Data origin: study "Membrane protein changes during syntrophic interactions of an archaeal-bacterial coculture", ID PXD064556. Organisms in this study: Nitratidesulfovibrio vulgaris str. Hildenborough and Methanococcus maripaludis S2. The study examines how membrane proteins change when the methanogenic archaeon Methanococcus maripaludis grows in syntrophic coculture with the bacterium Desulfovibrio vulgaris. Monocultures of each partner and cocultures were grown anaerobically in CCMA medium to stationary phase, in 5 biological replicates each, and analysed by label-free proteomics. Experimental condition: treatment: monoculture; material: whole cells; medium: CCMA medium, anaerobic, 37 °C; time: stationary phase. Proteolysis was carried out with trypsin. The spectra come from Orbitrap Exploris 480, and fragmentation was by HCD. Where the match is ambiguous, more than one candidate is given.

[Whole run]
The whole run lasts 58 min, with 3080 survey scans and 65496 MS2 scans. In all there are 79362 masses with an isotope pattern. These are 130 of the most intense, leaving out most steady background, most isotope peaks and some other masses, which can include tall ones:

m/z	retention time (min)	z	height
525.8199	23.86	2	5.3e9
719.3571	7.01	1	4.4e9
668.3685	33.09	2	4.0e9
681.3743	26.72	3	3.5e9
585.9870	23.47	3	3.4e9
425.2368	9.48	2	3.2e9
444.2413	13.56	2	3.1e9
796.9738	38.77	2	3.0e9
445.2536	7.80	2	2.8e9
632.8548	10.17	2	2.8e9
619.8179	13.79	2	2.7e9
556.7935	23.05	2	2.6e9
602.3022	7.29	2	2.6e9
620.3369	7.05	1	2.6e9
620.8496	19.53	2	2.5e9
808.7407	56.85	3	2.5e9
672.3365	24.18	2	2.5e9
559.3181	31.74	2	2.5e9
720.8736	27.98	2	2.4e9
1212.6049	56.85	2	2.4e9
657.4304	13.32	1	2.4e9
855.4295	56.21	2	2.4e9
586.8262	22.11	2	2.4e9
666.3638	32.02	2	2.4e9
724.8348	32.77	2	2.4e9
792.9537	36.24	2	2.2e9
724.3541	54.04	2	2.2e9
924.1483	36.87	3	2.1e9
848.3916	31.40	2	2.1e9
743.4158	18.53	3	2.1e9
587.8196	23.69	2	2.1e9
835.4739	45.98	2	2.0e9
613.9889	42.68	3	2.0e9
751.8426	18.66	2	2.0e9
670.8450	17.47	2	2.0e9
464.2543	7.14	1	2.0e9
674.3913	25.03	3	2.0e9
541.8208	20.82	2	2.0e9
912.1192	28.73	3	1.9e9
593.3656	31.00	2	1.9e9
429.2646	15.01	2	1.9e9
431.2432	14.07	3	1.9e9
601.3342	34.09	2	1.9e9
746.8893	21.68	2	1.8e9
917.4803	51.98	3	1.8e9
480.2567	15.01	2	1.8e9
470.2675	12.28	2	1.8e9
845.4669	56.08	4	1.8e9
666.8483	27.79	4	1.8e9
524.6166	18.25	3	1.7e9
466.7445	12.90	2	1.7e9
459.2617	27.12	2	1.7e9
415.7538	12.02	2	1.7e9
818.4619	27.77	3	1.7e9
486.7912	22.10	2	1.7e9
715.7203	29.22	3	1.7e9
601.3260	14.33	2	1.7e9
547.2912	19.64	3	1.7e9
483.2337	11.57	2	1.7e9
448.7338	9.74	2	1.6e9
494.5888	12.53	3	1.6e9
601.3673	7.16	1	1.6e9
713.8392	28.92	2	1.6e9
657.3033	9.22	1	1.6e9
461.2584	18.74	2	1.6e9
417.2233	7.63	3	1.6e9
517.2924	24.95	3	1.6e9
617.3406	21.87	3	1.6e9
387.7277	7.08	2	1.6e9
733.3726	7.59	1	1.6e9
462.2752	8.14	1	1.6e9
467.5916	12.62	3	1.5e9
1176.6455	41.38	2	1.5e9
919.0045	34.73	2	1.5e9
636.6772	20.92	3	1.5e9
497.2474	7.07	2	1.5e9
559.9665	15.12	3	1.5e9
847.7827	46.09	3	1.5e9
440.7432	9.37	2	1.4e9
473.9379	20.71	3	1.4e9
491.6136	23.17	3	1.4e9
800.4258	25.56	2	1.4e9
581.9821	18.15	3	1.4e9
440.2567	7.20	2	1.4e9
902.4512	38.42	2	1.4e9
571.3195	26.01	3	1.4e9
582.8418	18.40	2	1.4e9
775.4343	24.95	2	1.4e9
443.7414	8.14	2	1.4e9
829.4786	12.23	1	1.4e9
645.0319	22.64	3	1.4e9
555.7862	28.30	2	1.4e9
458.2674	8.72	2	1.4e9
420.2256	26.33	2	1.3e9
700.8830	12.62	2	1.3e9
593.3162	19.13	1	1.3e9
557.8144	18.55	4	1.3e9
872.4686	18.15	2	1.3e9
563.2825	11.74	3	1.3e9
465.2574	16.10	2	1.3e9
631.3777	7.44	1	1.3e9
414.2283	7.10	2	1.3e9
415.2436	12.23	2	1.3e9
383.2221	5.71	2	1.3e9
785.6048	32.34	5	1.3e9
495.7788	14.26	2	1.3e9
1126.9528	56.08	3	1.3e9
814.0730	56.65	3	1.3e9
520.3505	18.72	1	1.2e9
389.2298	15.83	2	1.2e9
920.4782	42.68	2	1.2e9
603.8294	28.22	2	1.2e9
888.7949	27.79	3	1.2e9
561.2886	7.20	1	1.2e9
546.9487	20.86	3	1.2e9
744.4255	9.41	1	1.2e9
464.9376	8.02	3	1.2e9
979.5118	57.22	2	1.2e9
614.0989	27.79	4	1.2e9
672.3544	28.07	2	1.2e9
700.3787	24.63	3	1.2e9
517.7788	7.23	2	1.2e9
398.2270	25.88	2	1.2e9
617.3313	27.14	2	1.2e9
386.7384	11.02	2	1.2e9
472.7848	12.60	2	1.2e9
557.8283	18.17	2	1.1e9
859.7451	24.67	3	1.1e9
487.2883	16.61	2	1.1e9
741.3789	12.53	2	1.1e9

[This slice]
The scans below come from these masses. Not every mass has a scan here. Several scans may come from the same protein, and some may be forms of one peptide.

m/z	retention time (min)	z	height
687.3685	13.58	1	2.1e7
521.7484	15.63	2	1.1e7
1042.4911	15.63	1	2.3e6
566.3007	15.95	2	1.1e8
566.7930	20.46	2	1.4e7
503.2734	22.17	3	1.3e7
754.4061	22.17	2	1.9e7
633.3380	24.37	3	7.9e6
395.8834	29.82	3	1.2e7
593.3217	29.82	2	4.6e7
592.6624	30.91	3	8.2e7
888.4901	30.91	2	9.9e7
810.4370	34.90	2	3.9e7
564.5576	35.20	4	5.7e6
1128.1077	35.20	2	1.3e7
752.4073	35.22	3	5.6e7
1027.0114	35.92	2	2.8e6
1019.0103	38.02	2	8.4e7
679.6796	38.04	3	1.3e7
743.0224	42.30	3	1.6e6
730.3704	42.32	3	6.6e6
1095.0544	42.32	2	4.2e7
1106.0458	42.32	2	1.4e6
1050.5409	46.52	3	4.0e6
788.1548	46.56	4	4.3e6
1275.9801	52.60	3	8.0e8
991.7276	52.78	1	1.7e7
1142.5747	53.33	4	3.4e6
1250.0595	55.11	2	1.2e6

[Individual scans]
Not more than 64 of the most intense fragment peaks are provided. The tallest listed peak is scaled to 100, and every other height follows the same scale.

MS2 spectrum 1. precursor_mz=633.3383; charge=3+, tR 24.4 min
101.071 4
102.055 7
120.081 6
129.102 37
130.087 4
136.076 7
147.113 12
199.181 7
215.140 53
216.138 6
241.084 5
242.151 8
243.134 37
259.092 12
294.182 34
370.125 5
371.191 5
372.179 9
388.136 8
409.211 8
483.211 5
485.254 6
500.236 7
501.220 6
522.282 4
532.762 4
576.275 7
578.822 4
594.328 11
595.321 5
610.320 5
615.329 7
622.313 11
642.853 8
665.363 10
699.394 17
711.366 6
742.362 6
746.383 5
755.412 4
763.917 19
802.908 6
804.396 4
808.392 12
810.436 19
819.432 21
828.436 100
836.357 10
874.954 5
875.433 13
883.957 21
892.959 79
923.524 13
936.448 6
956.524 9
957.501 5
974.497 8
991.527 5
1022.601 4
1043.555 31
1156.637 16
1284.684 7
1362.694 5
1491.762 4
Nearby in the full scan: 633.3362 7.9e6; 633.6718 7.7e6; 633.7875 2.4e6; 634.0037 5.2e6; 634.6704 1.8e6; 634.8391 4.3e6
Candidate: IEEELQISKYAGKDFK
Estimated probability: 99%
Fragment matches: 101.07 [immonium Q], 102.06 [immonium E], 120.08 [immonium F], 129.10 [y1-H2O], 130.09 [y1-NH3], 136.08 [immonium Y], 147.11 [y1], 215.14 [a2], 241.08 [internal EE-H2O], 242.15 [internal LQ], 243.13 [b2], 259.09 [internal EE], 294.18 [y2], 370.13 [internal EEE-H2O], 371.19 [internal ELQ], 372.18 [b3], 388.14 [internal EEE], 409.21 [y3], 483.21 [b4-H2O], 500.24 [internal EELQ], 501.22 [b4], 522.28 [y9^2], 578.82 [y10^2], 594.33 [y5], 642.85 [y11^2], 665.36 [y6], 699.39 [y12^2], 742.36 [b6], 763.92 [y13^2], 802.91 [b14^2], 819.43 [y14-H2O^2], 883.96 [y15-H2O^2], 892.96 [y15^2], 956.52 [y8], 1043.56 [y9], 1156.64 [y10]

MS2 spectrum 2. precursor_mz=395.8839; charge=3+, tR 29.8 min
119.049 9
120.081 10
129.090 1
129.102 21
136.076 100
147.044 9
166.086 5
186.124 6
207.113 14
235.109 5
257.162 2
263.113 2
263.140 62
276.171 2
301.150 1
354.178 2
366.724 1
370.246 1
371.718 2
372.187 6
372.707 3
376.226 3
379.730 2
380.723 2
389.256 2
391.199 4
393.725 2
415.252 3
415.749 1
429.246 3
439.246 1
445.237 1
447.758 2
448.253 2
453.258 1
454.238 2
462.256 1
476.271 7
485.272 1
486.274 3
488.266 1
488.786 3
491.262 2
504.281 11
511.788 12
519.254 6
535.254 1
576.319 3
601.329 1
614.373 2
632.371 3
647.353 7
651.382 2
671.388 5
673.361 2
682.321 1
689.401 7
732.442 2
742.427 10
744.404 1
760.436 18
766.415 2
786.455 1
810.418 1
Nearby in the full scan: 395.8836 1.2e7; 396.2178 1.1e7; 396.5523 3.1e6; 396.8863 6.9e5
Candidate: YAGKDFKIPF
Estimated probability: 99%
Fragment matches: 120.08 [immonium F], 136.08 [immonium Y], 166.09 [y1], 186.12 [internal GK], 207.11 [a2], 235.11 [b2], 257.16 [internal AGK], 263.14 [y2], 276.17 [internal FK], 301.15 [internal GKD], 372.19 [internal AGKD], 376.23 [y3], 389.26 [internal FKI], 391.20 [internal KDF], 439.25 [y7-NH3^2], 447.76 [y7^2], 462.26 [b8^2], 476.27 [y8^2], 504.28 [internal DFKI], 511.79 [y9^2], 535.25 [b5], 651.38 [y5], 682.32 [b6], 766.42 [y6], 810.42 [b7]

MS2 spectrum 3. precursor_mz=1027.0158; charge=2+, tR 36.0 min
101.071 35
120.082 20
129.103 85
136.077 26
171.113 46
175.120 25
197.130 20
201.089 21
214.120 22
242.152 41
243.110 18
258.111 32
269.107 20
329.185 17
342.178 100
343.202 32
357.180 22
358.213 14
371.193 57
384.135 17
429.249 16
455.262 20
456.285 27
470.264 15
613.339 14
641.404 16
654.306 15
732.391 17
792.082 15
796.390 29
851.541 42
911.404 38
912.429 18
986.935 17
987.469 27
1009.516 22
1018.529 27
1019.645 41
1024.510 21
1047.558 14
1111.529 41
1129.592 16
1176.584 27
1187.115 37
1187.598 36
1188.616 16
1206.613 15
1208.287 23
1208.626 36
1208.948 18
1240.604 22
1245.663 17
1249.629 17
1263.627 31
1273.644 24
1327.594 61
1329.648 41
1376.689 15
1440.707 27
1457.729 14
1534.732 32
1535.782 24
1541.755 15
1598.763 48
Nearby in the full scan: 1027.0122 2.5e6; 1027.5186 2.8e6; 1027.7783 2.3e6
Candidate: VNQIGTLSESIDAANM(+15.99)AFR
Estimated probability: 90%
Fragment matches: 101.07 [immonium Q], 120.08 [immonium F], 175.12 [y1], 214.12 [b2], 258.11 [internal DAA], 342.18 [b3], 371.19 [internal IDAA], 455.26 [b4], 613.34 [b6], 654.31 [y5], 796.39 [y7], 911.40 [y8], 1024.51 [y9], 1111.53 [y10], 1240.60 [b12-NH3], 1327.59 [y12], 1376.69 [y13-CH4SO], 1440.71 [y13], 1541.76 [y14], 1598.76 [y15]

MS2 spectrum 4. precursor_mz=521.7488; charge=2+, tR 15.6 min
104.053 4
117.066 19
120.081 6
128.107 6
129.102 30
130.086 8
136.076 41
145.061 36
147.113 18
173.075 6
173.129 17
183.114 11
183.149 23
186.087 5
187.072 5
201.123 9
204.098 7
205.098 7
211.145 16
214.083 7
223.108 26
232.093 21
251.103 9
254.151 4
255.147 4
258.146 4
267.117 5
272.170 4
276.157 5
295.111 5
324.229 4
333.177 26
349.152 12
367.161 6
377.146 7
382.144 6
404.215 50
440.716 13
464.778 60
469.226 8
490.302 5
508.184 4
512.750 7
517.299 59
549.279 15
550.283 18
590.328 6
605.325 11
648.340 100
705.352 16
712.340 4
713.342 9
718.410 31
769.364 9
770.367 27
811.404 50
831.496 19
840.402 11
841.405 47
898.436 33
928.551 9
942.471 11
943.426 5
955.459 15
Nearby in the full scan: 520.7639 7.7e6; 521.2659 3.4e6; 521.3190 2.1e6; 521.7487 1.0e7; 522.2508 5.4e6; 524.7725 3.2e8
Candidate: SGSYMIAGEK
Estimated probability: 99%
Fragment matches: 104.05 [immonium M], 117.07 [a2], 129.10 [y1-H2O], 130.09 [y1-NH3], 136.08 [immonium Y], 145.06 [b2], 147.11 [y1], 187.07 [internal GE], 204.10 [a3], 214.08 [b3-H2O], 223.11 [internal SY-CO], 232.09 [b3], 251.10 [internal SY], 258.15 [y2-H2O], 267.12 [internal YM-CO], 276.16 [y2], 295.11 [internal YM], 333.18 [y3], 377.15 [b4-H2O], 382.14 [internal SYM], 404.22 [y4], 440.72 [y8-H2O^2], 469.23 [y9-H2O^2], 508.18 [b5-H2O], 517.30 [y5], 648.34 [y6], 811.40 [y7], 898.44 [y8], 955.46 [y9]
Apparently also in the isolation window: LPILDKNTK, 2+, precursor 521.32. Ions: 211.15 [b2], 324.23 [b3], 490.30 [y4], 605.33 [y5], 718.41 [y6], 831.50 [y7], 928.55 [y8]

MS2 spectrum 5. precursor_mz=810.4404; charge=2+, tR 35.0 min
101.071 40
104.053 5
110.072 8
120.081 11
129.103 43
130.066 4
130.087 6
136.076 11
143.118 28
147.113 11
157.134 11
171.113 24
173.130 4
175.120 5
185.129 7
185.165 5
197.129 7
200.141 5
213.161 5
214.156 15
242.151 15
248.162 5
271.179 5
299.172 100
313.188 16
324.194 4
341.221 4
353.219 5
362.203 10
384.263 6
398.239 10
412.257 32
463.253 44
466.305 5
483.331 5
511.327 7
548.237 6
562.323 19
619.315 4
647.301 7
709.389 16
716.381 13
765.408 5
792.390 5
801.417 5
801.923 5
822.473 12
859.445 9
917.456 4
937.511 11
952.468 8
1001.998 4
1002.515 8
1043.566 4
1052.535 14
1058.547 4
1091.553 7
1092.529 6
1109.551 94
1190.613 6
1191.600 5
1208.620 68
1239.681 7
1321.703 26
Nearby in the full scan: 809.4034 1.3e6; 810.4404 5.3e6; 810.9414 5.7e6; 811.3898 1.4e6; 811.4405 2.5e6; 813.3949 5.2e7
Candidate: GIQIVGDDLFVTNTK
Estimated probability: 99%
Fragment matches: 101.07 [immonium Q], 120.08 [immonium F], 129.10 [y1-H2O], 130.09 [y1-NH3], 143.12 [a2], 147.11 [y1], 171.11 [b2], 185.17 [internal IV-CO], 213.16 [internal IV], 214.16 [internal IQ-CO], 242.15 [internal IQ], 248.16 [y2], 271.18 [a3], 299.17 [b3], 341.22 [internal QIV], 362.20 [y3], 384.26 [a4], 398.24 [internal QIVG], 412.26 [b4], 463.25 [y4], 483.33 [a5], 511.33 [b5], 562.32 [y5], 709.39 [y6], 716.38 [y13-H2O^2], 801.92 [prec-NH3^2], 822.47 [y7], 937.51 [y8], 1052.54 [y9], 1058.55 [b10], 1092.53 [y10-NH3], 1109.55 [y10], 1190.61 [y11-H2O], 1191.60 [y11-NH3], 1208.62 [y11], 1321.70 [y12]

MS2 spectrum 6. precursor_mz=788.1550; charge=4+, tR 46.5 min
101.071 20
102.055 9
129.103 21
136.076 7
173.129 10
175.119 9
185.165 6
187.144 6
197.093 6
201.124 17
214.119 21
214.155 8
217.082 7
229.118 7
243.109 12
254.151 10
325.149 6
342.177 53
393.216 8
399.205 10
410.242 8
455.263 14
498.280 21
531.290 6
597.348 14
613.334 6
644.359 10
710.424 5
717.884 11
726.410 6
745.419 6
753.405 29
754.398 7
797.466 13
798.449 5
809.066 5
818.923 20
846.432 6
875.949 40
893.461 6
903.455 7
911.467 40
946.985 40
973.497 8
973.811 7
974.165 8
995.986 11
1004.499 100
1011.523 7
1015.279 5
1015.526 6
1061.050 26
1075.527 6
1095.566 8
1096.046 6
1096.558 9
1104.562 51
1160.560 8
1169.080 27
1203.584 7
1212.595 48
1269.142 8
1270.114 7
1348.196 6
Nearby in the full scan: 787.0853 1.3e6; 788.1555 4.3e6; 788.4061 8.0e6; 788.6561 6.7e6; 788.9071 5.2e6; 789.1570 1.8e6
Compared with scan 3, this peptide measures about 1096.57 Da heavier. Recurring here: scan 3's b2, b3, b4, b6 and y1.
Candidate: VNQIGTLSESIDAANMAFRNGYSLVVSHR
Estimated probability: 99%
Fragment matches: 101.07 [immonium Q], 102.06 [immonium E], 136.08 [immonium Y], 173.13 [internal LS-CO], 175.12 [y1], 197.09 [b2-NH3], 201.12 [internal LS], 214.12 [b2], 217.08 [internal SE], 229.12 [internal ID], 243.11 [internal NQ], 325.15 [b3-NH3], 342.18 [b3], 399.21 [y3], 455.26 [b4], 498.28 [y4], 597.35 [y5], 613.33 [b6], 644.36 [y11^2], 710.42 [y6], 717.88 [y12^2], 726.41 [b7], 753.41 [y13^2], 797.47 [y7], 818.92 [y14^2], 846.43 [y23^3], 875.95 [y15^2], 911.47 [y16^2], 946.99 [y17^2], 995.99 [y18-NH3^2], 1004.50 [y18^2], 1011.52 [b10-H2O], 1061.05 [y19^2], 1095.57 [y20-H2O^2], 1096.05 [y20-NH3^2], 1104.56 [y20^2], 1160.56 [y21-NH3^2], 1169.08 [y21^2], 1203.58 [y22-H2O^2], 1212.60 [y22^2], 1269.14 [y23^2]

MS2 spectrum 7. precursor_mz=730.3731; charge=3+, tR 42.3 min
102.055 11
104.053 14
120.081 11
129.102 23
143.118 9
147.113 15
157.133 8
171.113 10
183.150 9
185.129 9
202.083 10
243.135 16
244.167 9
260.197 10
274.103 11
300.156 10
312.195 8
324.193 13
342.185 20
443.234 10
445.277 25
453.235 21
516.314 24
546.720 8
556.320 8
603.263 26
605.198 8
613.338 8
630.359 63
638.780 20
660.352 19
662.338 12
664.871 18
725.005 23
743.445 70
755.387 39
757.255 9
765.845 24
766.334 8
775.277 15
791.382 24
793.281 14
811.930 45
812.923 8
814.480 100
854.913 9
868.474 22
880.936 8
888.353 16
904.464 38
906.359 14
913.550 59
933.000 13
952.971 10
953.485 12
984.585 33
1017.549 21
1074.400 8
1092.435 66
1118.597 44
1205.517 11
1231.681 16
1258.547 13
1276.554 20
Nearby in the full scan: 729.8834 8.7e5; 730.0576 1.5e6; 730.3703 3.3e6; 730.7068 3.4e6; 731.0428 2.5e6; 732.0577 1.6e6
Candidate: SGESEDSTIADLAVALNAGQIK
Estimated probability: 99%
Fragment matches: 102.06 [immonium E], 129.10 [y1-H2O], 143.12 [internal AV-CO], 147.11 [y1], 157.13 [internal IA-CO], 171.11 [internal AV], 185.13 [internal IA], 260.20 [y2], 274.10 [b3], 300.16 [internal IAD], 445.28 [y4], 516.31 [y5], 630.36 [y6], 743.45 [y7], 775.28 [b8-H2O], 793.28 [b8], 814.48 [y8], 888.35 [b9-H2O], 913.55 [y9], 984.59 [y10], 1092.44 [b11], 1205.52 [b12], 1258.55 [b13-H2O], 1276.55 [b13]

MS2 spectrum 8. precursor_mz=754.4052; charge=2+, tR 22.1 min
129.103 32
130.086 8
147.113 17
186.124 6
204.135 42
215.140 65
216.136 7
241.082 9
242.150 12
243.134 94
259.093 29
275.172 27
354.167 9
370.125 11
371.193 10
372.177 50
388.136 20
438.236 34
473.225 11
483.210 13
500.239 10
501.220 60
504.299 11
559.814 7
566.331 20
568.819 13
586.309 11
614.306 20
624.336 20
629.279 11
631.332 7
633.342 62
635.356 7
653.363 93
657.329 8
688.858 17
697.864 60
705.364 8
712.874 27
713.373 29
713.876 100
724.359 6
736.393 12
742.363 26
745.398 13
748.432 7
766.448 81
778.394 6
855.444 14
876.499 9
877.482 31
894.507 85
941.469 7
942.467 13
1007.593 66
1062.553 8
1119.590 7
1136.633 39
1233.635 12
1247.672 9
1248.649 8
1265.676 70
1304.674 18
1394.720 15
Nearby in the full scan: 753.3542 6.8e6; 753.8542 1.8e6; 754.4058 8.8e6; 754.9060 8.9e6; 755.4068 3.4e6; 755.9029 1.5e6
Compared with scan 1, the neutral mass is about 390.20 Da lighter. Shared peaks include that scan's b2, b3, b4, b6 and y1. Shifted by that mass: scan 1's y5 to 204.14 (y2 here), y6 to 275.17 (y3 here), y8 to 566.33 (y5 here), y9 to 653.36 (y6 here), y10 to 766.45 (y7 here).
Candidate: IEEELQISKYAGK
Estimated probability: 99%
Fragment matches: 129.10 [y1-H2O], 130.09 [y1-NH3], 147.11 [y1], 186.12 [y2-H2O], 204.14 [y2], 215.14 [a2], 216.14 [internal SK], 241.08 [internal EE-H2O], 242.15 [internal LQ], 243.13 [b2], 259.09 [internal EE], 275.17 [y3], 354.17 [b3-H2O], 370.13 [internal EEE-H2O], 371.19 [internal ELQ], 372.18 [b3], 388.14 [internal EEE], 438.24 [y4], 473.23 [a4], 483.21 [b4-H2O], 500.24 [internal EELQ], 501.22 [b4], 504.30 [y9^2], 559.81 [y10-H2O^2], 566.33 [y5], 568.82 [y10^2], 586.31 [a5], 614.31 [b5], 624.34 [y11-H2O^2], 633.34 [y11^2], 635.36 [y6-H2O], 653.36 [y6], 688.86 [y12-H2O^2], 697.86 [y12^2], 724.36 [b6-H2O], 742.36 [b6], 745.40 [prec-H2O^2], 748.43 [y7-H2O], 766.45 [y7], 855.44 [b7], 876.50 [y8-H2O], 877.48 [y8-NH3], 894.51 [y8], 1007.59 [y9], 1136.63 [y10], 1233.64 [b10], 1247.67 [y11-H2O], 1248.65 [y11-NH3], 1265.68 [y11], 1304.67 [b11], 1394.72 [y12]

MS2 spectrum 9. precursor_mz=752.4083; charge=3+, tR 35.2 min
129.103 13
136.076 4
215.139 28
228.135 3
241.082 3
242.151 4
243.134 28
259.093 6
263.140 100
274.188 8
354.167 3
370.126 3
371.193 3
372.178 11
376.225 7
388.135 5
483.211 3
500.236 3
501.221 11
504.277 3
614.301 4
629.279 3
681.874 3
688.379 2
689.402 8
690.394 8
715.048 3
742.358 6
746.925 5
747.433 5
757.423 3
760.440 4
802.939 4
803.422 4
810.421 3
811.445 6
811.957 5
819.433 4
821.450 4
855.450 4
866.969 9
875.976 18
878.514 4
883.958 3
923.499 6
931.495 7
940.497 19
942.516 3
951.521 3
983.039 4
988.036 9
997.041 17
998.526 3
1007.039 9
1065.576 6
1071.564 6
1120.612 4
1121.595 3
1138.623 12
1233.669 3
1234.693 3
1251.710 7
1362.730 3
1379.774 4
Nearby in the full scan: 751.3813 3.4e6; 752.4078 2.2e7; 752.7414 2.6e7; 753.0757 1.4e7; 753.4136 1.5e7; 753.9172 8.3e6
Relative to scan 1, the neutral mass is about 357.21 Da heavier. Recurring here: that scan's b2, b3, b4 and b6. Moved by the same mass, divided by the ion's charge: that scan's y5 to 951.52 (y8 here), y10^2 to 757.42 (y13^2 here), y11^2 to 821.45 (y14^2 here), y13^2 to 942.52 (y16^2 here), y15^2 to 1071.56 (y18^2 here).
Candidate: IEEELQISKYAGKDFKIPF
Estimated probability: 99%
Fragment matches: 136.08 [immonium Y], 215.14 [a2], 241.08 [internal EE-H2O], 242.15 [internal LQ], 243.13 [b2], 259.09 [internal EE], 263.14 [y2], 354.17 [b3-H2O], 370.13 [internal EEE-H2O], 371.19 [internal ELQ], 372.18 [b3], 376.23 [y3], 388.14 [internal EEE], 483.21 [b4-H2O], 500.24 [internal EELQ], 501.22 [b4], 614.30 [b5], 742.36 [b6], 757.42 [y13^2], 821.45 [y14^2], 855.45 [b7], 931.50 [b16-H2O^2], 940.50 [b16^2], 942.52 [y16^2], 951.52 [y8], 988.04 [b17-H2O^2], 997.04 [b17^2], 998.53 [y17-NH3^2], 1007.04 [y17^2], 1071.56 [y18^2]

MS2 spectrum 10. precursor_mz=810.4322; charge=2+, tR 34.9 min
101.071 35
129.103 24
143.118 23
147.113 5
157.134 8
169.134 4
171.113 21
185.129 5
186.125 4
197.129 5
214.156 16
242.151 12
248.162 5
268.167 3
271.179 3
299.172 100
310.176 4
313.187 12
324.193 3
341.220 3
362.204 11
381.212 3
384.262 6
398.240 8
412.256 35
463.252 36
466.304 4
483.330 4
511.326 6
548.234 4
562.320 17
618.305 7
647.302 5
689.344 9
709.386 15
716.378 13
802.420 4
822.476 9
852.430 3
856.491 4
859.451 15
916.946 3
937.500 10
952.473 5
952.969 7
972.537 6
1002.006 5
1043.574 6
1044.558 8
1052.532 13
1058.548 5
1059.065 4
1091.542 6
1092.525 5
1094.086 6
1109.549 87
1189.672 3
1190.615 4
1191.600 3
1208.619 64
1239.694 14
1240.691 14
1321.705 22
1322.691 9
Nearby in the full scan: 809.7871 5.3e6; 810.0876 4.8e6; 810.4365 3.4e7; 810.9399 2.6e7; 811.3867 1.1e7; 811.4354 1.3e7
Same precursor as scan 5 and at about the same time. Recurring here: that scan's y5, y6, y7, y8, y9, y10, y11 and y12.
Candidate: GIQIVGDDLFVTNTK
Estimated probability: 90%
Fragment matches: 101.07 [immonium Q], 129.10 [y1-H2O], 143.12 [a2], 147.11 [y1], 171.11 [b2], 214.16 [internal IQ-CO], 242.15 [internal IQ], 248.16 [y2], 271.18 [a3], 299.17 [b3], 341.22 [internal QIV], 362.20 [y3], 384.26 [a4], 398.24 [internal QIVG], 412.26 [b4], 463.25 [y4], 483.33 [a5], 511.33 [b5], 562.32 [y5], 709.39 [y6], 716.38 [y13-H2O^2], 822.48 [y7], 937.50 [y8], 1052.53 [y9], 1058.55 [b10], 1091.54 [y10-H2O], 1092.53 [y10-NH3], 1109.55 [y10], 1190.62 [y11-H2O], 1191.60 [y11-NH3], 1208.62 [y11], 1321.71 [y12]
Apparently also in the isolation window: KIADLSLDFGKPVALGIAGPGMTR, 3+, precursor 809.79. Ions: 618.31 [y6], 689.34 [y7], 859.45 [y9], 972.54 [y10], 1043.57 [y11], 1239.69 [y13]

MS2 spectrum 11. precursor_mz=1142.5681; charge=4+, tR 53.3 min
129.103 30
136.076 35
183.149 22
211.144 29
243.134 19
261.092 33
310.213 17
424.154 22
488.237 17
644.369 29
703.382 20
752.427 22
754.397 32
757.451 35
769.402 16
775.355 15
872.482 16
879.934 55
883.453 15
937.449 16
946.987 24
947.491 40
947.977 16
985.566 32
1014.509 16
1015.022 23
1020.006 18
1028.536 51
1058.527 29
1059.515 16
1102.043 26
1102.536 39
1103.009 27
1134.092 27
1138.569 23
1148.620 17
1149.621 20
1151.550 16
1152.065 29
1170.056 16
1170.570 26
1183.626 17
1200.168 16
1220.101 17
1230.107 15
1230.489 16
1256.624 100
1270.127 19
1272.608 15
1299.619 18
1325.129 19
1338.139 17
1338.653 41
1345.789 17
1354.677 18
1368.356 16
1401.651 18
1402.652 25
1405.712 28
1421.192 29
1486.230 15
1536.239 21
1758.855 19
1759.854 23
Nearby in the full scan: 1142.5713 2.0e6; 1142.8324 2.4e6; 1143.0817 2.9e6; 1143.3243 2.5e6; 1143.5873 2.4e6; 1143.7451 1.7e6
Candidate: VSTDKLIDIYKEMVEQYPIVSIEDPLFEEDFEGFKTATK
Estimated probability: 90%
Fragment matches: 129.10 [y1-H2O], 136.08 [immonium Y], 310.21 [internal PIV], 644.37 [b6], 703.38 [b12^2], 752.43 [y7], 757.45 [b7], 872.48 [b8], 879.93 [y15^2], 937.45 [y16^2], 946.99 [b16^2], 947.49 [b16^2 iso1], 985.57 [b9], 1020.01 [b17-NH3^2], 1028.54 [y9], 1058.53 [y18^2], 1102.04 [y19^2], 1102.54 [y19^2 iso1], 1148.62 [b10], 1149.62 [b10 iso1], 1151.55 [y20^2], 1256.62 [y22^2], 1272.61 [y11], 1338.14 [y23^2], 1401.65 [y12], 1402.65 [y12 iso1], 1758.86 [y15], 1759.85 [y15 iso1]

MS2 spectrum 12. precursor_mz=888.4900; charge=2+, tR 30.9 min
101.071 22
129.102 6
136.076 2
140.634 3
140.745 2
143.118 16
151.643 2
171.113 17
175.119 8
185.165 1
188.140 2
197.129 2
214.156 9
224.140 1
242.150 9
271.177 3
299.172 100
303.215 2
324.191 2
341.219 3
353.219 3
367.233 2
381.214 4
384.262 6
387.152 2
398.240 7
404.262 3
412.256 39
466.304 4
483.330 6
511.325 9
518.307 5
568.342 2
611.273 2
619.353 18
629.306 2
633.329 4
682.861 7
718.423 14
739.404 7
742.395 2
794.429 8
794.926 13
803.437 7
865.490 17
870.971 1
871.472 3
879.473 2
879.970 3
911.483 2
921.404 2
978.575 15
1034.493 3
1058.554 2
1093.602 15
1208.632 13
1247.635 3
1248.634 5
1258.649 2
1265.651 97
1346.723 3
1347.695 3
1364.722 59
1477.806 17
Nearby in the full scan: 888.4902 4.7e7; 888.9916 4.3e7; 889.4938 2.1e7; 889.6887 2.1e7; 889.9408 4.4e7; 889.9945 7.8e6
Against scan 5, the neutral mass is about 156.10 Da heavier. Recurring here: that scan's b2, b3, b4, b5 and b10. Moved by the same mass: that scan's y1 to 303.22 (y2 here), y2 to 404.26 (y3 here), y3 to 518.31 (y4 here), y4 to 619.35 (y5 here), y5 to 718.42 (y6 here).
Candidate: GIQIVGDDLFVTNTKR
Estimated probability: 99%
Fragment matches: 101.07 [immonium Q], 143.12 [a2], 171.11 [b2], 175.12 [y1], 214.16 [internal IQ-CO], 242.15 [internal IQ], 271.18 [a3], 299.17 [b3], 303.22 [y2], 341.22 [internal QIV], 384.26 [a4], 387.15 [internal VGDD], 398.24 [internal QIVG], 404.26 [y3], 412.26 [b4], 483.33 [a5], 511.33 [b5], 518.31 [y4], 568.34 [b6], 619.35 [y5], 633.33 [y11^2], 682.86 [y12^2], 718.42 [y6], 739.40 [y13^2], 794.43 [y14-H2O^2], 794.93 [y14-NH3^2], 803.44 [y14^2], 865.49 [y7], 879.97 [prec-NH3^2], 911.48 [b9], 978.58 [y8], 1058.55 [b10], 1093.60 [y9], 1208.63 [y10], 1247.64 [y11-H2O], 1248.63 [y11-NH3], 1265.65 [y11], 1347.70 [y12-NH3], 1364.72 [y12], 1477.81 [y13]

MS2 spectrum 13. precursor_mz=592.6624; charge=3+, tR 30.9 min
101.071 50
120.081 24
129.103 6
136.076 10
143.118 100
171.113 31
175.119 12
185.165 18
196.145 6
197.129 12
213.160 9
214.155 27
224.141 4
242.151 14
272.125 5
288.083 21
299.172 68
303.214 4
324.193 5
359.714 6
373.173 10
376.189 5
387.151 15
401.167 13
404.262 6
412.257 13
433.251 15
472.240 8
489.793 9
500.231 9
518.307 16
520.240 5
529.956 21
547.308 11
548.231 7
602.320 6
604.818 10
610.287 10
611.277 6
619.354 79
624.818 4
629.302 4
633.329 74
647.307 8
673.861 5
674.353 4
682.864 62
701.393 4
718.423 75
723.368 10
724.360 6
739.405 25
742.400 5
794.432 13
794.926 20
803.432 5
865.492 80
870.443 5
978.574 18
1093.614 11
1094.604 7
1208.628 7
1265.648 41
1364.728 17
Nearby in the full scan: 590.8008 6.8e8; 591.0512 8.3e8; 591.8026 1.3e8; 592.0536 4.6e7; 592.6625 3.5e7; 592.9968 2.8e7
Same neutral mass as scan 12, at another charge and at about the same time. Recurring here: that scan's y8, y10, y11, y11^2, y12, y12^2, y13^2 and y14^2.
Candidate: GIQIVGDDLFVTNTKR
Estimated probability: 99%
Fragment matches: 101.07 [immonium Q], 120.08 [immonium F], 143.12 [a2], 171.11 [b2], 175.12 [y1], 185.17 [internal IV-CO], 213.16 [internal IV], 214.16 [internal IQ-CO], 242.15 [internal IQ], 272.13 [internal VGD], 288.08 [internal GDD], 299.17 [b3], 303.21 [y2], 359.71 [y6^2], 376.19 [internal DLF], 387.15 [internal VGDD], 401.17 [internal GDDL], 404.26 [y3], 412.26 [b4], 433.25 [y7^2], 489.79 [y8^2], 518.31 [y4], 547.31 [y9^2], 604.82 [y10^2], 619.35 [y5], 624.82 [y11-NH3^2], 633.33 [y11^2], 673.86 [y12-H2O^2], 674.35 [y12-NH3^2], 682.86 [y12^2], 701.39 [y6-NH3], 718.42 [y6], 739.41 [y13^2], 794.43 [y14-H2O^2], 794.93 [y14-NH3^2], 803.43 [y14^2], 865.49 [y7], 978.57 [y8], 1208.63 [y10], 1265.65 [y11], 1364.73 [y12]

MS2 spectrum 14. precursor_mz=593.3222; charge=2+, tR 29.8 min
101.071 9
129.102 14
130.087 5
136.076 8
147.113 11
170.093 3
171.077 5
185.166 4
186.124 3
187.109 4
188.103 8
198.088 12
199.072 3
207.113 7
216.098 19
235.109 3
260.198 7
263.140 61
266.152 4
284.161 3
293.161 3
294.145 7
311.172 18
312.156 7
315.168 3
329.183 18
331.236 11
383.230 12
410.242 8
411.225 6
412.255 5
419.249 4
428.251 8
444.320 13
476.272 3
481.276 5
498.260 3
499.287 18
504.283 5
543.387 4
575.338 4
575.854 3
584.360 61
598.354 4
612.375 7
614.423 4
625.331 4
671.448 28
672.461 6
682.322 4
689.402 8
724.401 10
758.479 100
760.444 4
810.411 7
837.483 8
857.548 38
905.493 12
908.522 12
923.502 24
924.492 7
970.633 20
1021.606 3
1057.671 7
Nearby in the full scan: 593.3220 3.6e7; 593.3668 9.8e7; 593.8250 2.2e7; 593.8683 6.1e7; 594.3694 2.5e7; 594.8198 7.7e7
Same neutral mass as scan 2, at another charge and at about the same time. The peaks in common include scan 2's b2, b6, b7, y2 and y8^2.
Candidate: YAGKDFKIPF
Estimated probability: 90%
Fragment matches: 136.08 [immonium Y], 207.11 [a2], 235.11 [b2], 263.14 [y2], 476.27 [y8^2], 682.32 [b6], 810.41 [b7], 905.49 [b8-H2O], 923.50 [b8]
Apparently also in the isolation window: QSLVSGAVLAIK, 2+, precursor 593.37. Ions: 147.11 [y1], 216.10 [b2], 260.20 [y2], 329.18 [b3], 331.24 [y3], 428.25 [b4], 444.32 [y4], 543.39 [y5], 614.42 [y6], 671.45 [y7], 758.48 [y8], 857.55 [y9], 970.63 [y10], 1057.67 [y11]

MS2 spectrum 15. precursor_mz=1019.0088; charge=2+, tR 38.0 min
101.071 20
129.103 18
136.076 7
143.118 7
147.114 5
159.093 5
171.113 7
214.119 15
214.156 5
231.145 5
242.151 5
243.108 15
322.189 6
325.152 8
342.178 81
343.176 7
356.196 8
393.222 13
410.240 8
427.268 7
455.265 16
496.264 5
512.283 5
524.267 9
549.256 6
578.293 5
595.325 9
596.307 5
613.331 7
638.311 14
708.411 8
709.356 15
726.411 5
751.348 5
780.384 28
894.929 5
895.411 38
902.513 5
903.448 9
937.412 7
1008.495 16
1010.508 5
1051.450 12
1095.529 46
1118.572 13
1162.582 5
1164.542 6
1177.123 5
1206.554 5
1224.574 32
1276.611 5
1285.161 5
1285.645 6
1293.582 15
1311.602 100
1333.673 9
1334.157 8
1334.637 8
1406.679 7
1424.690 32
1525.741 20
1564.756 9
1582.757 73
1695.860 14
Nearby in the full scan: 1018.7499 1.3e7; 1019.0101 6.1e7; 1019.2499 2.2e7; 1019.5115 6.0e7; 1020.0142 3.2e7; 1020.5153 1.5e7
Relative to scan 3, this peptide measures about 16.01 Da lighter. The peaks in common include that scan's b2, b3, b4 and b6. Moved by the same mass: that scan's y7 to 780.38, y9 to 1008.50, y10 to 1095.53, y12 to 1311.60, y13 to 1424.69.
Candidate: VNQIGTLSESIDAANMAFR
Estimated probability: 99%
Fragment matches: 101.07 [immonium Q], 143.12 [internal IG-CO], 171.11 [internal IG], 214.12 [b2], 214.16 [internal QI-CO], 242.15 [internal QI], 243.11 [internal NQ], 322.19 [y2], 325.15 [b3-NH3], 342.18 [b3], 356.20 [internal NQI], 393.22 [y3], 427.27 [a4], 455.27 [b4], 512.28 [b5], 524.27 [y4], 595.33 [b6-H2O], 596.31 [b6-NH3], 613.33 [b6], 638.31 [y5], 708.41 [b7-H2O], 709.36 [y6], 726.41 [b7], 780.38 [y7], 895.41 [y8], 903.45 [y17-H2O^2], 1008.50 [y9], 1010.51 [prec-NH3^2], 1095.53 [y10], 1206.55 [y11-H2O], 1224.57 [y11], 1293.58 [y12-H2O], 1311.60 [y12], 1406.68 [y13-H2O], 1424.69 [y13], 1525.74 [y14], 1564.76 [y15-H2O], 1582.76 [y15], 1695.86 [y16]

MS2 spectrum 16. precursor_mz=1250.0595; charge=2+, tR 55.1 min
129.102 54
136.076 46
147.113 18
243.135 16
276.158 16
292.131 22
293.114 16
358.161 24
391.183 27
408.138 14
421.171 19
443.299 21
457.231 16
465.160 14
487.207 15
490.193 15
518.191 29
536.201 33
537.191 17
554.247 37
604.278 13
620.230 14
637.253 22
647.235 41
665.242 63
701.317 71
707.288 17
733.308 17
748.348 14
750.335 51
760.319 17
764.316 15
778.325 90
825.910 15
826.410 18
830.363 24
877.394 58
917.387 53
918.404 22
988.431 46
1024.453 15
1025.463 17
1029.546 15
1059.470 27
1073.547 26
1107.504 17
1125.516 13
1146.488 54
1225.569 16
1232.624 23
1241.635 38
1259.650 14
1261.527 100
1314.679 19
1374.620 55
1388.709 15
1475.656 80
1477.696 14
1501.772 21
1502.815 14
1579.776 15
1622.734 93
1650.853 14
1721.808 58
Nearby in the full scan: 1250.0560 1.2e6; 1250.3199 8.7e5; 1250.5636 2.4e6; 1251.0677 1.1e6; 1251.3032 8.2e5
Candidate: AGYEDEIVFTIDSAASEFYDEK
Estimated probability: 50%
Runners-up: AGYEDEIVFTLDSAASEFYDEK (prob. 50%)
Fragment matches (top candidate): 129.10 [y1-H2O], 136.08 [immonium Y], 147.11 [y1], 243.14 [internal EI], 276.16 [y2], 292.13 [b3], 293.11 [internal YE], 358.16 [internal DEI], 391.18 [y3], 408.14 [internal YED], 421.17 [b4], 457.23 [internal DEIV], 465.16 [internal GYED], 487.21 [internal EDEI], 518.19 [b5-H2O], 536.20 [b5], 554.25 [y4], 637.25 [a6], 647.24 [b6-H2O], 665.24 [b6], 701.32 [y5], 750.34 [a7], 760.32 [b7-H2O], 778.33 [b7], 830.36 [y6], 877.39 [b8], 917.39 [y7], 988.43 [y8], 1024.45 [b9], 1025.46 [b9 iso1], 1059.47 [y9], 1107.50 [b10-H2O], 1125.52 [b10], 1146.49 [y10], 1261.53 [y11], 1374.62 [y12], 1475.66 [y13], 1622.73 [y14], 1721.81 [y15]

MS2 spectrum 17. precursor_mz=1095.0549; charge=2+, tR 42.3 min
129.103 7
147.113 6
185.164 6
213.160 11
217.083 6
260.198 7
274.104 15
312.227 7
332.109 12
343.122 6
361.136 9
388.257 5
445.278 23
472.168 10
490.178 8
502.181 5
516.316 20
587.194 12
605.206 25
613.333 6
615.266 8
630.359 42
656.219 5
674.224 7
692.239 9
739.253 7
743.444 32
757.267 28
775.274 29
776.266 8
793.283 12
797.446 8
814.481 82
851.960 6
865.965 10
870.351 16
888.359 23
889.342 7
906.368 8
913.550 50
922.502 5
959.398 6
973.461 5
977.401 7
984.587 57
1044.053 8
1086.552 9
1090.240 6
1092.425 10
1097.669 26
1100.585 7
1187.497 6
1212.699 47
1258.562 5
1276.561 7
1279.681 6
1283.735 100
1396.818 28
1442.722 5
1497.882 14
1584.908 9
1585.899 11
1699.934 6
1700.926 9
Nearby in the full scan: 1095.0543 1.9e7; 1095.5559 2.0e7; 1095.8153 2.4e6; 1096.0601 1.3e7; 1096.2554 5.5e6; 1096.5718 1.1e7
The same neutral mass as scan 7, in a different charge state and at about the same time. The peaks in common include scan 7's y2, y4, y5, y6, y7, y8, y9 and y10.
Candidate: SGESEDSTIADLAVALNAGQIK
Estimated probability: 99%
Fragment matches: 129.10 [y1-H2O], 147.11 [y1], 217.08 [internal ES], 260.20 [y2], 274.10 [b3], 332.11 [internal SED], 343.12 [b4-H2O], 361.14 [b4], 388.26 [y3], 445.28 [y4], 472.17 [b5-H2O], 490.18 [b5], 516.32 [y5], 587.19 [b6-H2O], 605.21 [b6], 613.33 [y6-NH3], 630.36 [y6], 674.22 [b7-H2O], 692.24 [b7], 743.44 [y7], 775.27 [b8-H2O], 793.28 [b8], 797.45 [y8-NH3], 814.48 [y8], 888.36 [b9-H2O], 906.37 [b9], 913.55 [y9], 959.40 [b10-H2O], 977.40 [b10], 984.59 [y10], 1092.43 [b11], 1097.67 [y11], 1212.70 [y12], 1276.56 [b13], 1283.74 [y13], 1396.82 [y14], 1497.88 [y15], 1584.91 [y16], 1585.90 [y16 iso1], 1699.93 [y17], 1700.93 [y17 iso1]

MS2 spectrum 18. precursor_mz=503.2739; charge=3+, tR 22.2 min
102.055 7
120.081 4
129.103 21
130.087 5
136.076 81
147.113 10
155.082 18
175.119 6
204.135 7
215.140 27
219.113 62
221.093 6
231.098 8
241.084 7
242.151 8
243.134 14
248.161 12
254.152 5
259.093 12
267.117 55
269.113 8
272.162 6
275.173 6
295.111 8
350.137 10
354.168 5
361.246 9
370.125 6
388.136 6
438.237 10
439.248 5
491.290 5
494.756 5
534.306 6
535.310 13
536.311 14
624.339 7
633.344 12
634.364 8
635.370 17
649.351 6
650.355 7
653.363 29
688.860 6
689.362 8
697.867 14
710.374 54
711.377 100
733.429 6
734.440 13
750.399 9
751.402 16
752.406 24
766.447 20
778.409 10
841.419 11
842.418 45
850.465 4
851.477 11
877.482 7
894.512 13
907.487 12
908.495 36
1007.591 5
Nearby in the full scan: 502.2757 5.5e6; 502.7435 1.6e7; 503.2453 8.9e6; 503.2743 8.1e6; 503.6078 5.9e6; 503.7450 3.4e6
Same neutral mass as scan 8, at another charge and at about the same time. Shared peaks include scan 8's y3, y4, y6, y7, y8, y9, y11^2 and y12^2.
Candidate: IEEELQISKYAGK
Estimated probability: 99%
Fragment matches: 102.06 [immonium E], 129.10 [y1-H2O], 130.09 [y1-NH3], 136.08 [immonium Y], 147.11 [y1], 204.14 [y2], 215.14 [a2], 243.13 [b2], 275.17 [y3], 354.17 [b3-H2O], 370.13 [internal EEE-H2O], 388.14 [internal EEE], 438.24 [y4], 439.25 [y8-NH3^2], 624.34 [y11-H2O^2], 633.34 [y11^2], 653.36 [y6], 688.86 [y12-H2O^2], 689.36 [y12-H2O^2 iso1], 697.87 [y12^2], 766.45 [y7], 877.48 [y8-NH3], 894.51 [y8], 1007.59 [y9]

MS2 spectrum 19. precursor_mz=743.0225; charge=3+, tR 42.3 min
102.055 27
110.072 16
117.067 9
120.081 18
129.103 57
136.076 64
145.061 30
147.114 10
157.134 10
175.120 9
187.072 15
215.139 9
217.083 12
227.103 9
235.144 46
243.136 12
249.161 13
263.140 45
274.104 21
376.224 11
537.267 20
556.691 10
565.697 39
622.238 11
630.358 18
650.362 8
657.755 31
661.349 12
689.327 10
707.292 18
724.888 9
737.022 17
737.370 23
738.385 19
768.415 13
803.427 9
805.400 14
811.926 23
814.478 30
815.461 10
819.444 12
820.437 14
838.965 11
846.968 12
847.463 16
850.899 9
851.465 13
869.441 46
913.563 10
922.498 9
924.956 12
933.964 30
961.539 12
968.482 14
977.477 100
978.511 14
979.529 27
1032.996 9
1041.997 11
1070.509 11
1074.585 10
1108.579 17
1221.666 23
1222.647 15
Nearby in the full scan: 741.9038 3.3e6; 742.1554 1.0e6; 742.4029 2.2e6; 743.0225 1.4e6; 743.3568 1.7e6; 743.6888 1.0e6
Relative to scan 7, this peptide measures about 37.95 Da heavier. Shared peaks include scan 7's b3, y1, y6 and y8.
Candidate: SGESEDSTIADLAVALNAGQIK with a calcium ion in place of two protons (+37.947 Da) (unlocalised)
Estimated probability: 90%
Fragment matches: 102.06 [immonium E], 117.07 [a2], 129.10 [y1-H2O], 145.06 [b2], 147.11 [y1], 274.10 [b3], 630.36 [y6], 661.35 [y13^2], 737.02 [prec-H2O^3], 768.42 [y15^2], 811.93 [y16^2], 814.48 [y8], 869.44 [y17^2], 924.96 [y18-H2O^2], 933.96 [y18^2], 968.48 [y19-H2O^2], 977.48 [y19^2], 1033.00 [y20-H2O^2], 1042.00 [y20^2], 1070.51 [y21^2]

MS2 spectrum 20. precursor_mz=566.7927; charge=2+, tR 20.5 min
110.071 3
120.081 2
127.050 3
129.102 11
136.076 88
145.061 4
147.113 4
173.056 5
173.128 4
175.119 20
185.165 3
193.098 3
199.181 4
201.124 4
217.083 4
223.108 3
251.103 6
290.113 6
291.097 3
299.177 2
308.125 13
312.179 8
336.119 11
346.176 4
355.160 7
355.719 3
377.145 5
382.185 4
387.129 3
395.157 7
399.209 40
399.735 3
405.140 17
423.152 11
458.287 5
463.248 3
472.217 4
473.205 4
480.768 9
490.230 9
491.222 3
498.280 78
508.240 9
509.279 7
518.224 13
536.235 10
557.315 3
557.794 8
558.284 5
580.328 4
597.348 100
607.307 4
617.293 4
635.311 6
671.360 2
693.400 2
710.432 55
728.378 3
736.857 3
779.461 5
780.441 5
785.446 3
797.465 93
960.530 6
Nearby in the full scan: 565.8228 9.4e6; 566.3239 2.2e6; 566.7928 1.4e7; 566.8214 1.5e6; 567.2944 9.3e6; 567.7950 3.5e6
Against scan 6, the neutral mass is about 2017.02 Da lighter. The peaks in common include scan 6's y1, y3, y4, y5, y6 and y7.
Candidate: N(+0.98)GYSLVVSHR
Estimated probability: 99%
Fragment matches: 110.07 [immonium H], 136.08 [immonium Y], 145.06 [a2], 173.06 [b2], 173.13 [internal SL-CO], 175.12 [y1], 201.12 [internal SL], 223.11 [internal YS-CO], 251.10 [internal YS], 299.18 [y5^2], 308.13 [a3], 312.18 [y2], 336.12 [b3], 355.72 [y6^2], 382.19 [y3-NH3], 395.16 [a4], 399.21 [y3], 405.14 [b4-H2O], 423.15 [b4], 480.77 [y8^2], 498.28 [y4], 508.24 [a5], 509.28 [y9^2], 518.22 [b5-H2O], 536.24 [b5], 558.28 [prec-NH3^2], 597.35 [y5], 607.31 [a6], 617.29 [b6-H2O], 635.31 [b6], 693.40 [y6-NH3], 710.43 [y6], 779.46 [y7-H2O], 780.44 [y7-NH3], 797.47 [y7], 960.53 [y8]

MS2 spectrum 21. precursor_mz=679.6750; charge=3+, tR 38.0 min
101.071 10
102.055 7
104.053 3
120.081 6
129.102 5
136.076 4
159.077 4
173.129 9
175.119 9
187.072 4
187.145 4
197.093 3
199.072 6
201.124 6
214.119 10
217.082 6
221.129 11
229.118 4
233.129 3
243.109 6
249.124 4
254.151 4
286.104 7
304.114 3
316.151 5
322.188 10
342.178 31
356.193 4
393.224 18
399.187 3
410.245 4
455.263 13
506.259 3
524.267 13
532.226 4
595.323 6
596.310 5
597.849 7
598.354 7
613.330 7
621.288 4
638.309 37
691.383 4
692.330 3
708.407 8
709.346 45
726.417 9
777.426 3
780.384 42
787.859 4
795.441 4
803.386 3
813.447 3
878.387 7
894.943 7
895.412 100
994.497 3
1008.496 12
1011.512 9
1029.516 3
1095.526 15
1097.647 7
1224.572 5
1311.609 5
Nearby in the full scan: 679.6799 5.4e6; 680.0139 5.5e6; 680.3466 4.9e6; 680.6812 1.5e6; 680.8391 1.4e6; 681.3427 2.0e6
The same neutral mass as scan 15, in a different charge state and at about the same time. The peaks in common include that scan's y5, y6, y7, y8, y9, y10, y11 and y12.
Candidate: VNQIGTLSESIDAANMAFR
Estimated probability: 99%
Fragment matches: 101.07 [immonium Q], 102.06 [immonium E], 104.05 [immonium M], 120.08 [immonium F], 159.08 [internal GT], 173.13 [internal LS-CO], 175.12 [y1], 187.07 [internal DA], 197.09 [b2-NH3], 199.07 [internal SE-H2O], 201.12 [internal LS], 214.12 [b2], 217.08 [internal SE], 229.12 [internal ID], 243.11 [internal NQ], 286.10 [internal SES-H2O], 304.11 [internal SES], 316.15 [internal SID], 322.19 [y2], 342.18 [b3], 356.19 [internal NQI], 393.22 [y3], 455.26 [b4], 506.26 [y4-H2O], 524.27 [y4], 595.32 [b6-H2O], 596.31 [b6-NH3], 613.33 [b6], 621.29 [y5-NH3], 638.31 [y5], 708.41 [b7-H2O], 709.35 [y6], 726.42 [b7], 780.38 [y7], 795.44 [b8-H2O], 813.45 [b8], 878.39 [y8-NH3], 895.41 [y8], 1008.50 [y9], 1011.51 [b10-H2O], 1029.52 [b10], 1095.53 [y10], 1224.57 [y11], 1311.61 [y12]

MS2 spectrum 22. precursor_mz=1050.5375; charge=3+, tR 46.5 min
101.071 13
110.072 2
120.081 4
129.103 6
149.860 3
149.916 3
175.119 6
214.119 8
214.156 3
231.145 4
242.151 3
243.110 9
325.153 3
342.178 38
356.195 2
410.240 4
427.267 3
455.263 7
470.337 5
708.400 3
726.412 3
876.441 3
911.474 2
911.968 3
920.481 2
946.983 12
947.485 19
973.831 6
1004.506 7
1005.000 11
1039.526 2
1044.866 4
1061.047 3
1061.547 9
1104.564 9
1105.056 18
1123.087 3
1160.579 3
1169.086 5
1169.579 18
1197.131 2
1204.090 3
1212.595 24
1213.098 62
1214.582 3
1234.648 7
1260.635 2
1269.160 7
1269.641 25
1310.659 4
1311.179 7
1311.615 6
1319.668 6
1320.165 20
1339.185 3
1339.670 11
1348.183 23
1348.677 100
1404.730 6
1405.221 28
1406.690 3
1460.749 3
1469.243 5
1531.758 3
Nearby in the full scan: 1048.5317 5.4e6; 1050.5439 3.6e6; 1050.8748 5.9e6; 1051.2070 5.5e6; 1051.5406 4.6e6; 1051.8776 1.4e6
The same neutral mass as scan 6, in a different charge state and at about the same time. Recurring here: scan 6's y16^2, y17^2, y18^2, y19^2, y20^2, y21^2, y22^2 and y23^2.
Candidate: VNQIGTLSESIDAANMAFRNGYSLVVSHR
Estimated probability: 90%
Fragment matches: 101.07 [immonium Q], 110.07 [immonium H], 120.08 [immonium F], 175.12 [y1], 214.12 [b2], 325.15 [b3-NH3], 342.18 [b3], 356.20 [internal NQI], 427.27 [a4], 455.26 [b4], 708.40 [b7-H2O], 726.41 [b7], 911.47 [y16^2], 911.97 [y16^2 iso1], 946.98 [y17^2], 947.49 [y17^2 iso1], 1004.51 [y18^2], 1005.00 [y18^2 iso1], 1044.87 [prec-NH3^3], 1061.05 [y19^2], 1104.56 [y20^2], 1160.58 [y21-NH3^2], 1169.09 [y21^2], 1204.09 [y22-NH3^2], 1212.60 [y22^2], 1213.10 [y22^2 iso1], 1260.64 [y23-NH3^2], 1269.16 [y23^2], 1310.66 [b13-H2O], 1311.18 [y24-NH3^2], 1319.67 [y24^2], 1339.19 [y25-H2O^2], 1339.67 [y25-NH3^2], 1348.18 [y25^2], 1404.73 [y26^2]

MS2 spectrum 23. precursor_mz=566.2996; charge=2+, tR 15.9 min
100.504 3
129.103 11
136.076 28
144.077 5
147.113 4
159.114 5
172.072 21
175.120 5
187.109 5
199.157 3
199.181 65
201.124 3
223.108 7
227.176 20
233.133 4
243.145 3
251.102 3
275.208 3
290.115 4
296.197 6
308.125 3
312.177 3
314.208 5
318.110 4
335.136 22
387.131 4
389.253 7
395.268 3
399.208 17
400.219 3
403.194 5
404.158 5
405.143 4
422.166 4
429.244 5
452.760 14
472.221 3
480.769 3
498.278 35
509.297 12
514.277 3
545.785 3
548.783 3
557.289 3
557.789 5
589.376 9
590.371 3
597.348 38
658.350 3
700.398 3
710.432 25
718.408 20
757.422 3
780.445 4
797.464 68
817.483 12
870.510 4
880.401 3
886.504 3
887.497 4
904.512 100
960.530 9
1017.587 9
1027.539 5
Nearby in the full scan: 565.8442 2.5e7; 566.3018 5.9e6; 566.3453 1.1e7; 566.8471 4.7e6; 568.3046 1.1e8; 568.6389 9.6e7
Against scan 20, this peptide measures about 0.99 Da lighter. Recurring here: scan 20's y2, y3, y4, y5, y6, y7, y8 and y8^2. Shifted by that mass: that scan's b2 to 172.07, b3 to 335.14, b4 to 422.17.
Candidate: NGYSLVVSHR
Estimated probability: 99%
Fragment matches: 136.08 [immonium Y], 144.08 [a2], 159.11 [internal VS-CO], 172.07 [b2], 175.12 [y1], 187.11 [internal VS], 201.12 [internal SL], 223.11 [internal YS-CO], 251.10 [internal YS], 290.12 [internal GYS-H2O], 308.13 [internal GYS], 312.18 [y2], 318.11 [b3-NH3], 335.14 [b3], 399.21 [y3], 404.16 [b4-H2O], 405.14 [b4-NH3], 422.17 [b4], 480.77 [y8^2], 498.28 [y4], 557.29 [prec-H2O^2], 557.79 [prec-NH3^2], 597.35 [y5], 710.43 [y6], 780.45 [y7-NH3], 797.46 [y7], 960.53 [y8]

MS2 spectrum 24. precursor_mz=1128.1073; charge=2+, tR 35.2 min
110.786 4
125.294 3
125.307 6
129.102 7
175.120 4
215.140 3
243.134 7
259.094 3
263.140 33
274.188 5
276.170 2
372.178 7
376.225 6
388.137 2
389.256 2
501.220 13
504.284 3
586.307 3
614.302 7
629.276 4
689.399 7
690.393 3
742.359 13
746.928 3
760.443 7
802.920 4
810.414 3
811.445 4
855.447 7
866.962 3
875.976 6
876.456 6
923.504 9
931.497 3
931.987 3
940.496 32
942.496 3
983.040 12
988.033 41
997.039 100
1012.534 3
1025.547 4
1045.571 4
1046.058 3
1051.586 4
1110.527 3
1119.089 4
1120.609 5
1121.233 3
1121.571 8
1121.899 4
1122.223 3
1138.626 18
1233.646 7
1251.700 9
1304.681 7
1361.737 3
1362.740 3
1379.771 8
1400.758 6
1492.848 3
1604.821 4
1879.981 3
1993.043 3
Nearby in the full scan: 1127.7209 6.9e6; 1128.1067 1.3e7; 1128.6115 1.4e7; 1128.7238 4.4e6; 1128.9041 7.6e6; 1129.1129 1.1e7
The same neutral mass as scan 9, in a different charge state and at about the same time. The peaks in common include that scan's b4, b5, b6, b7, b16^2, b17^2, y2 and y3.
Candidate: IEEELQISKYAGKDFKIPF
Estimated probability: 99%
Fragment matches: 215.14 [a2], 243.13 [b2], 259.09 [internal EE], 263.14 [y2], 276.17 [internal FK], 372.18 [b3], 376.23 [y3], 388.14 [internal EEE], 389.26 [internal FKI], 501.22 [b4], 504.28 [internal DFKI], 586.31 [a5], 614.30 [b5], 742.36 [b6], 802.92 [b14^2], 855.45 [b7], 876.46 [b15^2], 931.50 [b16-H2O^2], 931.99 [b16-NH3^2], 940.50 [b16^2], 988.03 [b17-H2O^2], 997.04 [b17^2], 1045.57 [b18^2], 1119.09 [prec-H2O^2], 1233.65 [b10], 1304.68 [b11], 1400.76 [y12], 1604.82 [b14], 1879.98 [b16], 1993.04 [b17]

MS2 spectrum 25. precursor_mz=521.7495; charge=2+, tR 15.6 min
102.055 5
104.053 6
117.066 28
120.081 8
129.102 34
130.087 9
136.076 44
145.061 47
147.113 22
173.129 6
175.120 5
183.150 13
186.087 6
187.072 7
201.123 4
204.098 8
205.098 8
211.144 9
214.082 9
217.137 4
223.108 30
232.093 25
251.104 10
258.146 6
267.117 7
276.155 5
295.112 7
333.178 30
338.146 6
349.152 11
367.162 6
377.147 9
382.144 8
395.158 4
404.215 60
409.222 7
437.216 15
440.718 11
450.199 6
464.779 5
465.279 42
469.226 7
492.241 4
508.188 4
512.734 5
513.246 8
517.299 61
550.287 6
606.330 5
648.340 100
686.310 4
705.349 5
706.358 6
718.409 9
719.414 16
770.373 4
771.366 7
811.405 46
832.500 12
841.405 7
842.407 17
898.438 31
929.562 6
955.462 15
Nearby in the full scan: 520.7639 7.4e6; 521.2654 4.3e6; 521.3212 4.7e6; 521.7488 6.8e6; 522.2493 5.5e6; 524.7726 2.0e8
The same precursor as scan 4 and at about the same time. The peaks in common include scan 4's y2, y3, y4, y5, y6, y7, y8 and y9.
Candidate: SGSYMIAGEK
Estimated probability: 99%
Fragment matches: 102.06 [immonium E], 104.05 [immonium M], 117.07 [a2], 129.10 [y1-H2O], 130.09 [y1-NH3], 136.08 [immonium Y], 145.06 [b2], 147.11 [y1], 187.07 [internal GE], 204.10 [a3], 214.08 [b3-H2O], 223.11 [internal SY-CO], 232.09 [b3], 251.10 [internal SY], 258.15 [y2-H2O], 267.12 [internal YM-CO], 276.16 [y2], 295.11 [internal YM], 333.18 [y3], 367.16 [a4], 377.15 [b4-H2O], 382.14 [internal SYM], 395.16 [b4], 404.22 [y4], 440.72 [y8-H2O^2], 469.23 [y9-H2O^2], 508.19 [b5-H2O], 517.30 [y5], 648.34 [y6], 811.41 [y7], 898.44 [y8], 955.46 [y9]

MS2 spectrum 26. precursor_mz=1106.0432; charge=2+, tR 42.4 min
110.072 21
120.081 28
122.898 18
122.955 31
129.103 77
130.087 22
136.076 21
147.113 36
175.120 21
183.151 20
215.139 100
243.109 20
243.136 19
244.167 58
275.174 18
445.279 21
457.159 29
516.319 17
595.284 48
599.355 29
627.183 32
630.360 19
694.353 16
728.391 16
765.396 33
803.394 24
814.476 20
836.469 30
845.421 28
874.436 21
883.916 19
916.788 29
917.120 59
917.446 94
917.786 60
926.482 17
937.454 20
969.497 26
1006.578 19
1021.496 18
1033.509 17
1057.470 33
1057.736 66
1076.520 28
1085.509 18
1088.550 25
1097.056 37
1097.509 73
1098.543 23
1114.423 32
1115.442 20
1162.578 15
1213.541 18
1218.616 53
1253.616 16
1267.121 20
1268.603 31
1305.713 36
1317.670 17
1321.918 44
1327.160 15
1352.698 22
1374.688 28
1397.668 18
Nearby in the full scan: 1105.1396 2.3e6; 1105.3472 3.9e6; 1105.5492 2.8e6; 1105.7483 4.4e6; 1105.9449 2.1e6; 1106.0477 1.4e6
Candidate: SGESEDSTIADLAVALNAGQIK with a sodium ion in place of a proton (+21.982 Da) (unlocalised)
Estimated probability: 40%
Fragment matches: 129.10 [y1-H2O], 130.09 [y1-NH3], 147.11 [y1], 243.11 [internal NAG], 445.28 [y4], 516.32 [y5], 630.36 [y6], 814.48 [y8], 917.45 [y18-NH3^2], 969.50 [y19^2], 1097.06 [prec-H2O^2], 1097.51 [prec-NH3^2], 1114.42 [b11], 1305.71 [y13]

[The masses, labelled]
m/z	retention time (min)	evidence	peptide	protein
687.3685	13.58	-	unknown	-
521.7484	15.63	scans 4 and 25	SGSYMIAGEK	eno
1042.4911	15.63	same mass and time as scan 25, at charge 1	SGSYMIAGEK	eno
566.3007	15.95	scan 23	NGYSLVVSHR	eno
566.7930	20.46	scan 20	N(+0.98)GYSLVVSHR	eno
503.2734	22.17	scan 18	IEEELQISKYAGK	eno
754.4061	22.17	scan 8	IEEELQISKYAGK	eno
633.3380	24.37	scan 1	IEEELQISKYAGKDFK	eno
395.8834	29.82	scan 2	YAGKDFKIPF	eno
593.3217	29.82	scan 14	YAGKDFKIPF	eno
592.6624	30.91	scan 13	GIQIVGDDLFVTNTKR	eno
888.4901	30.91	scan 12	GIQIVGDDLFVTNTKR	eno
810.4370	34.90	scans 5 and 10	GIQIVGDDLFVTNTK	eno
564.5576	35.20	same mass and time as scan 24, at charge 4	IEEELQISKYAGKDFKIPF	eno
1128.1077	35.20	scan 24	IEEELQISKYAGKDFKIPF	eno
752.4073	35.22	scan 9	IEEELQISKYAGKDFKIPF	eno
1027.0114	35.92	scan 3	VNQIGTLSESIDAANM(+15.99)AFR	eno
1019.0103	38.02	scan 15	VNQIGTLSESIDAANMAFR	eno
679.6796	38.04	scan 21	VNQIGTLSESIDAANMAFR	eno
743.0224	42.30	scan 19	SGESEDSTIADLAVALNAGQIK with a calcium ion in place of two protons (+37.947 Da); the site is not settled	eno
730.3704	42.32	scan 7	SGESEDSTIADLAVALNAGQIK	eno
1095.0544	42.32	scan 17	SGESEDSTIADLAVALNAGQIK	eno
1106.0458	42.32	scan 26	SGESEDSTIADLAVALNAGQIK and a sodium ion in place of a proton (+21.982 Da), position not fixed by the fragments (only a guess)	eno, if the peptide is right
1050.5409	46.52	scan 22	VNQIGTLSESIDAANMAFRNGYSLVVSHR	eno
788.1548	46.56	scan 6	VNQIGTLSESIDAANMAFRNGYSLVVSHR	eno
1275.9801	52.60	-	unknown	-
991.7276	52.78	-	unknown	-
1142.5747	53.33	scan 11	VSTDKLIDIYKEMVEQYPIVSIEDPLFEEDFEGFKTATK	eno
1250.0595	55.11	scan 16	AGYEDEIVFTIDSAASEFYDEK (I or L uncertain)	eno

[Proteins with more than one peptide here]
- Scans 1, 2, 3, 4, 5, 6, 7, 8, 9, 10, 11, 12, 13, 14, 15, 16, 17, 18, 19, 20, 21, 22, 23, 24 and 25: 13 peptides of Enolase (eno, Q6M075). These scans cover residues 233-303, 307-322, 339-389 and 408-426 of its 426 residues. Scan 26 may belong here too.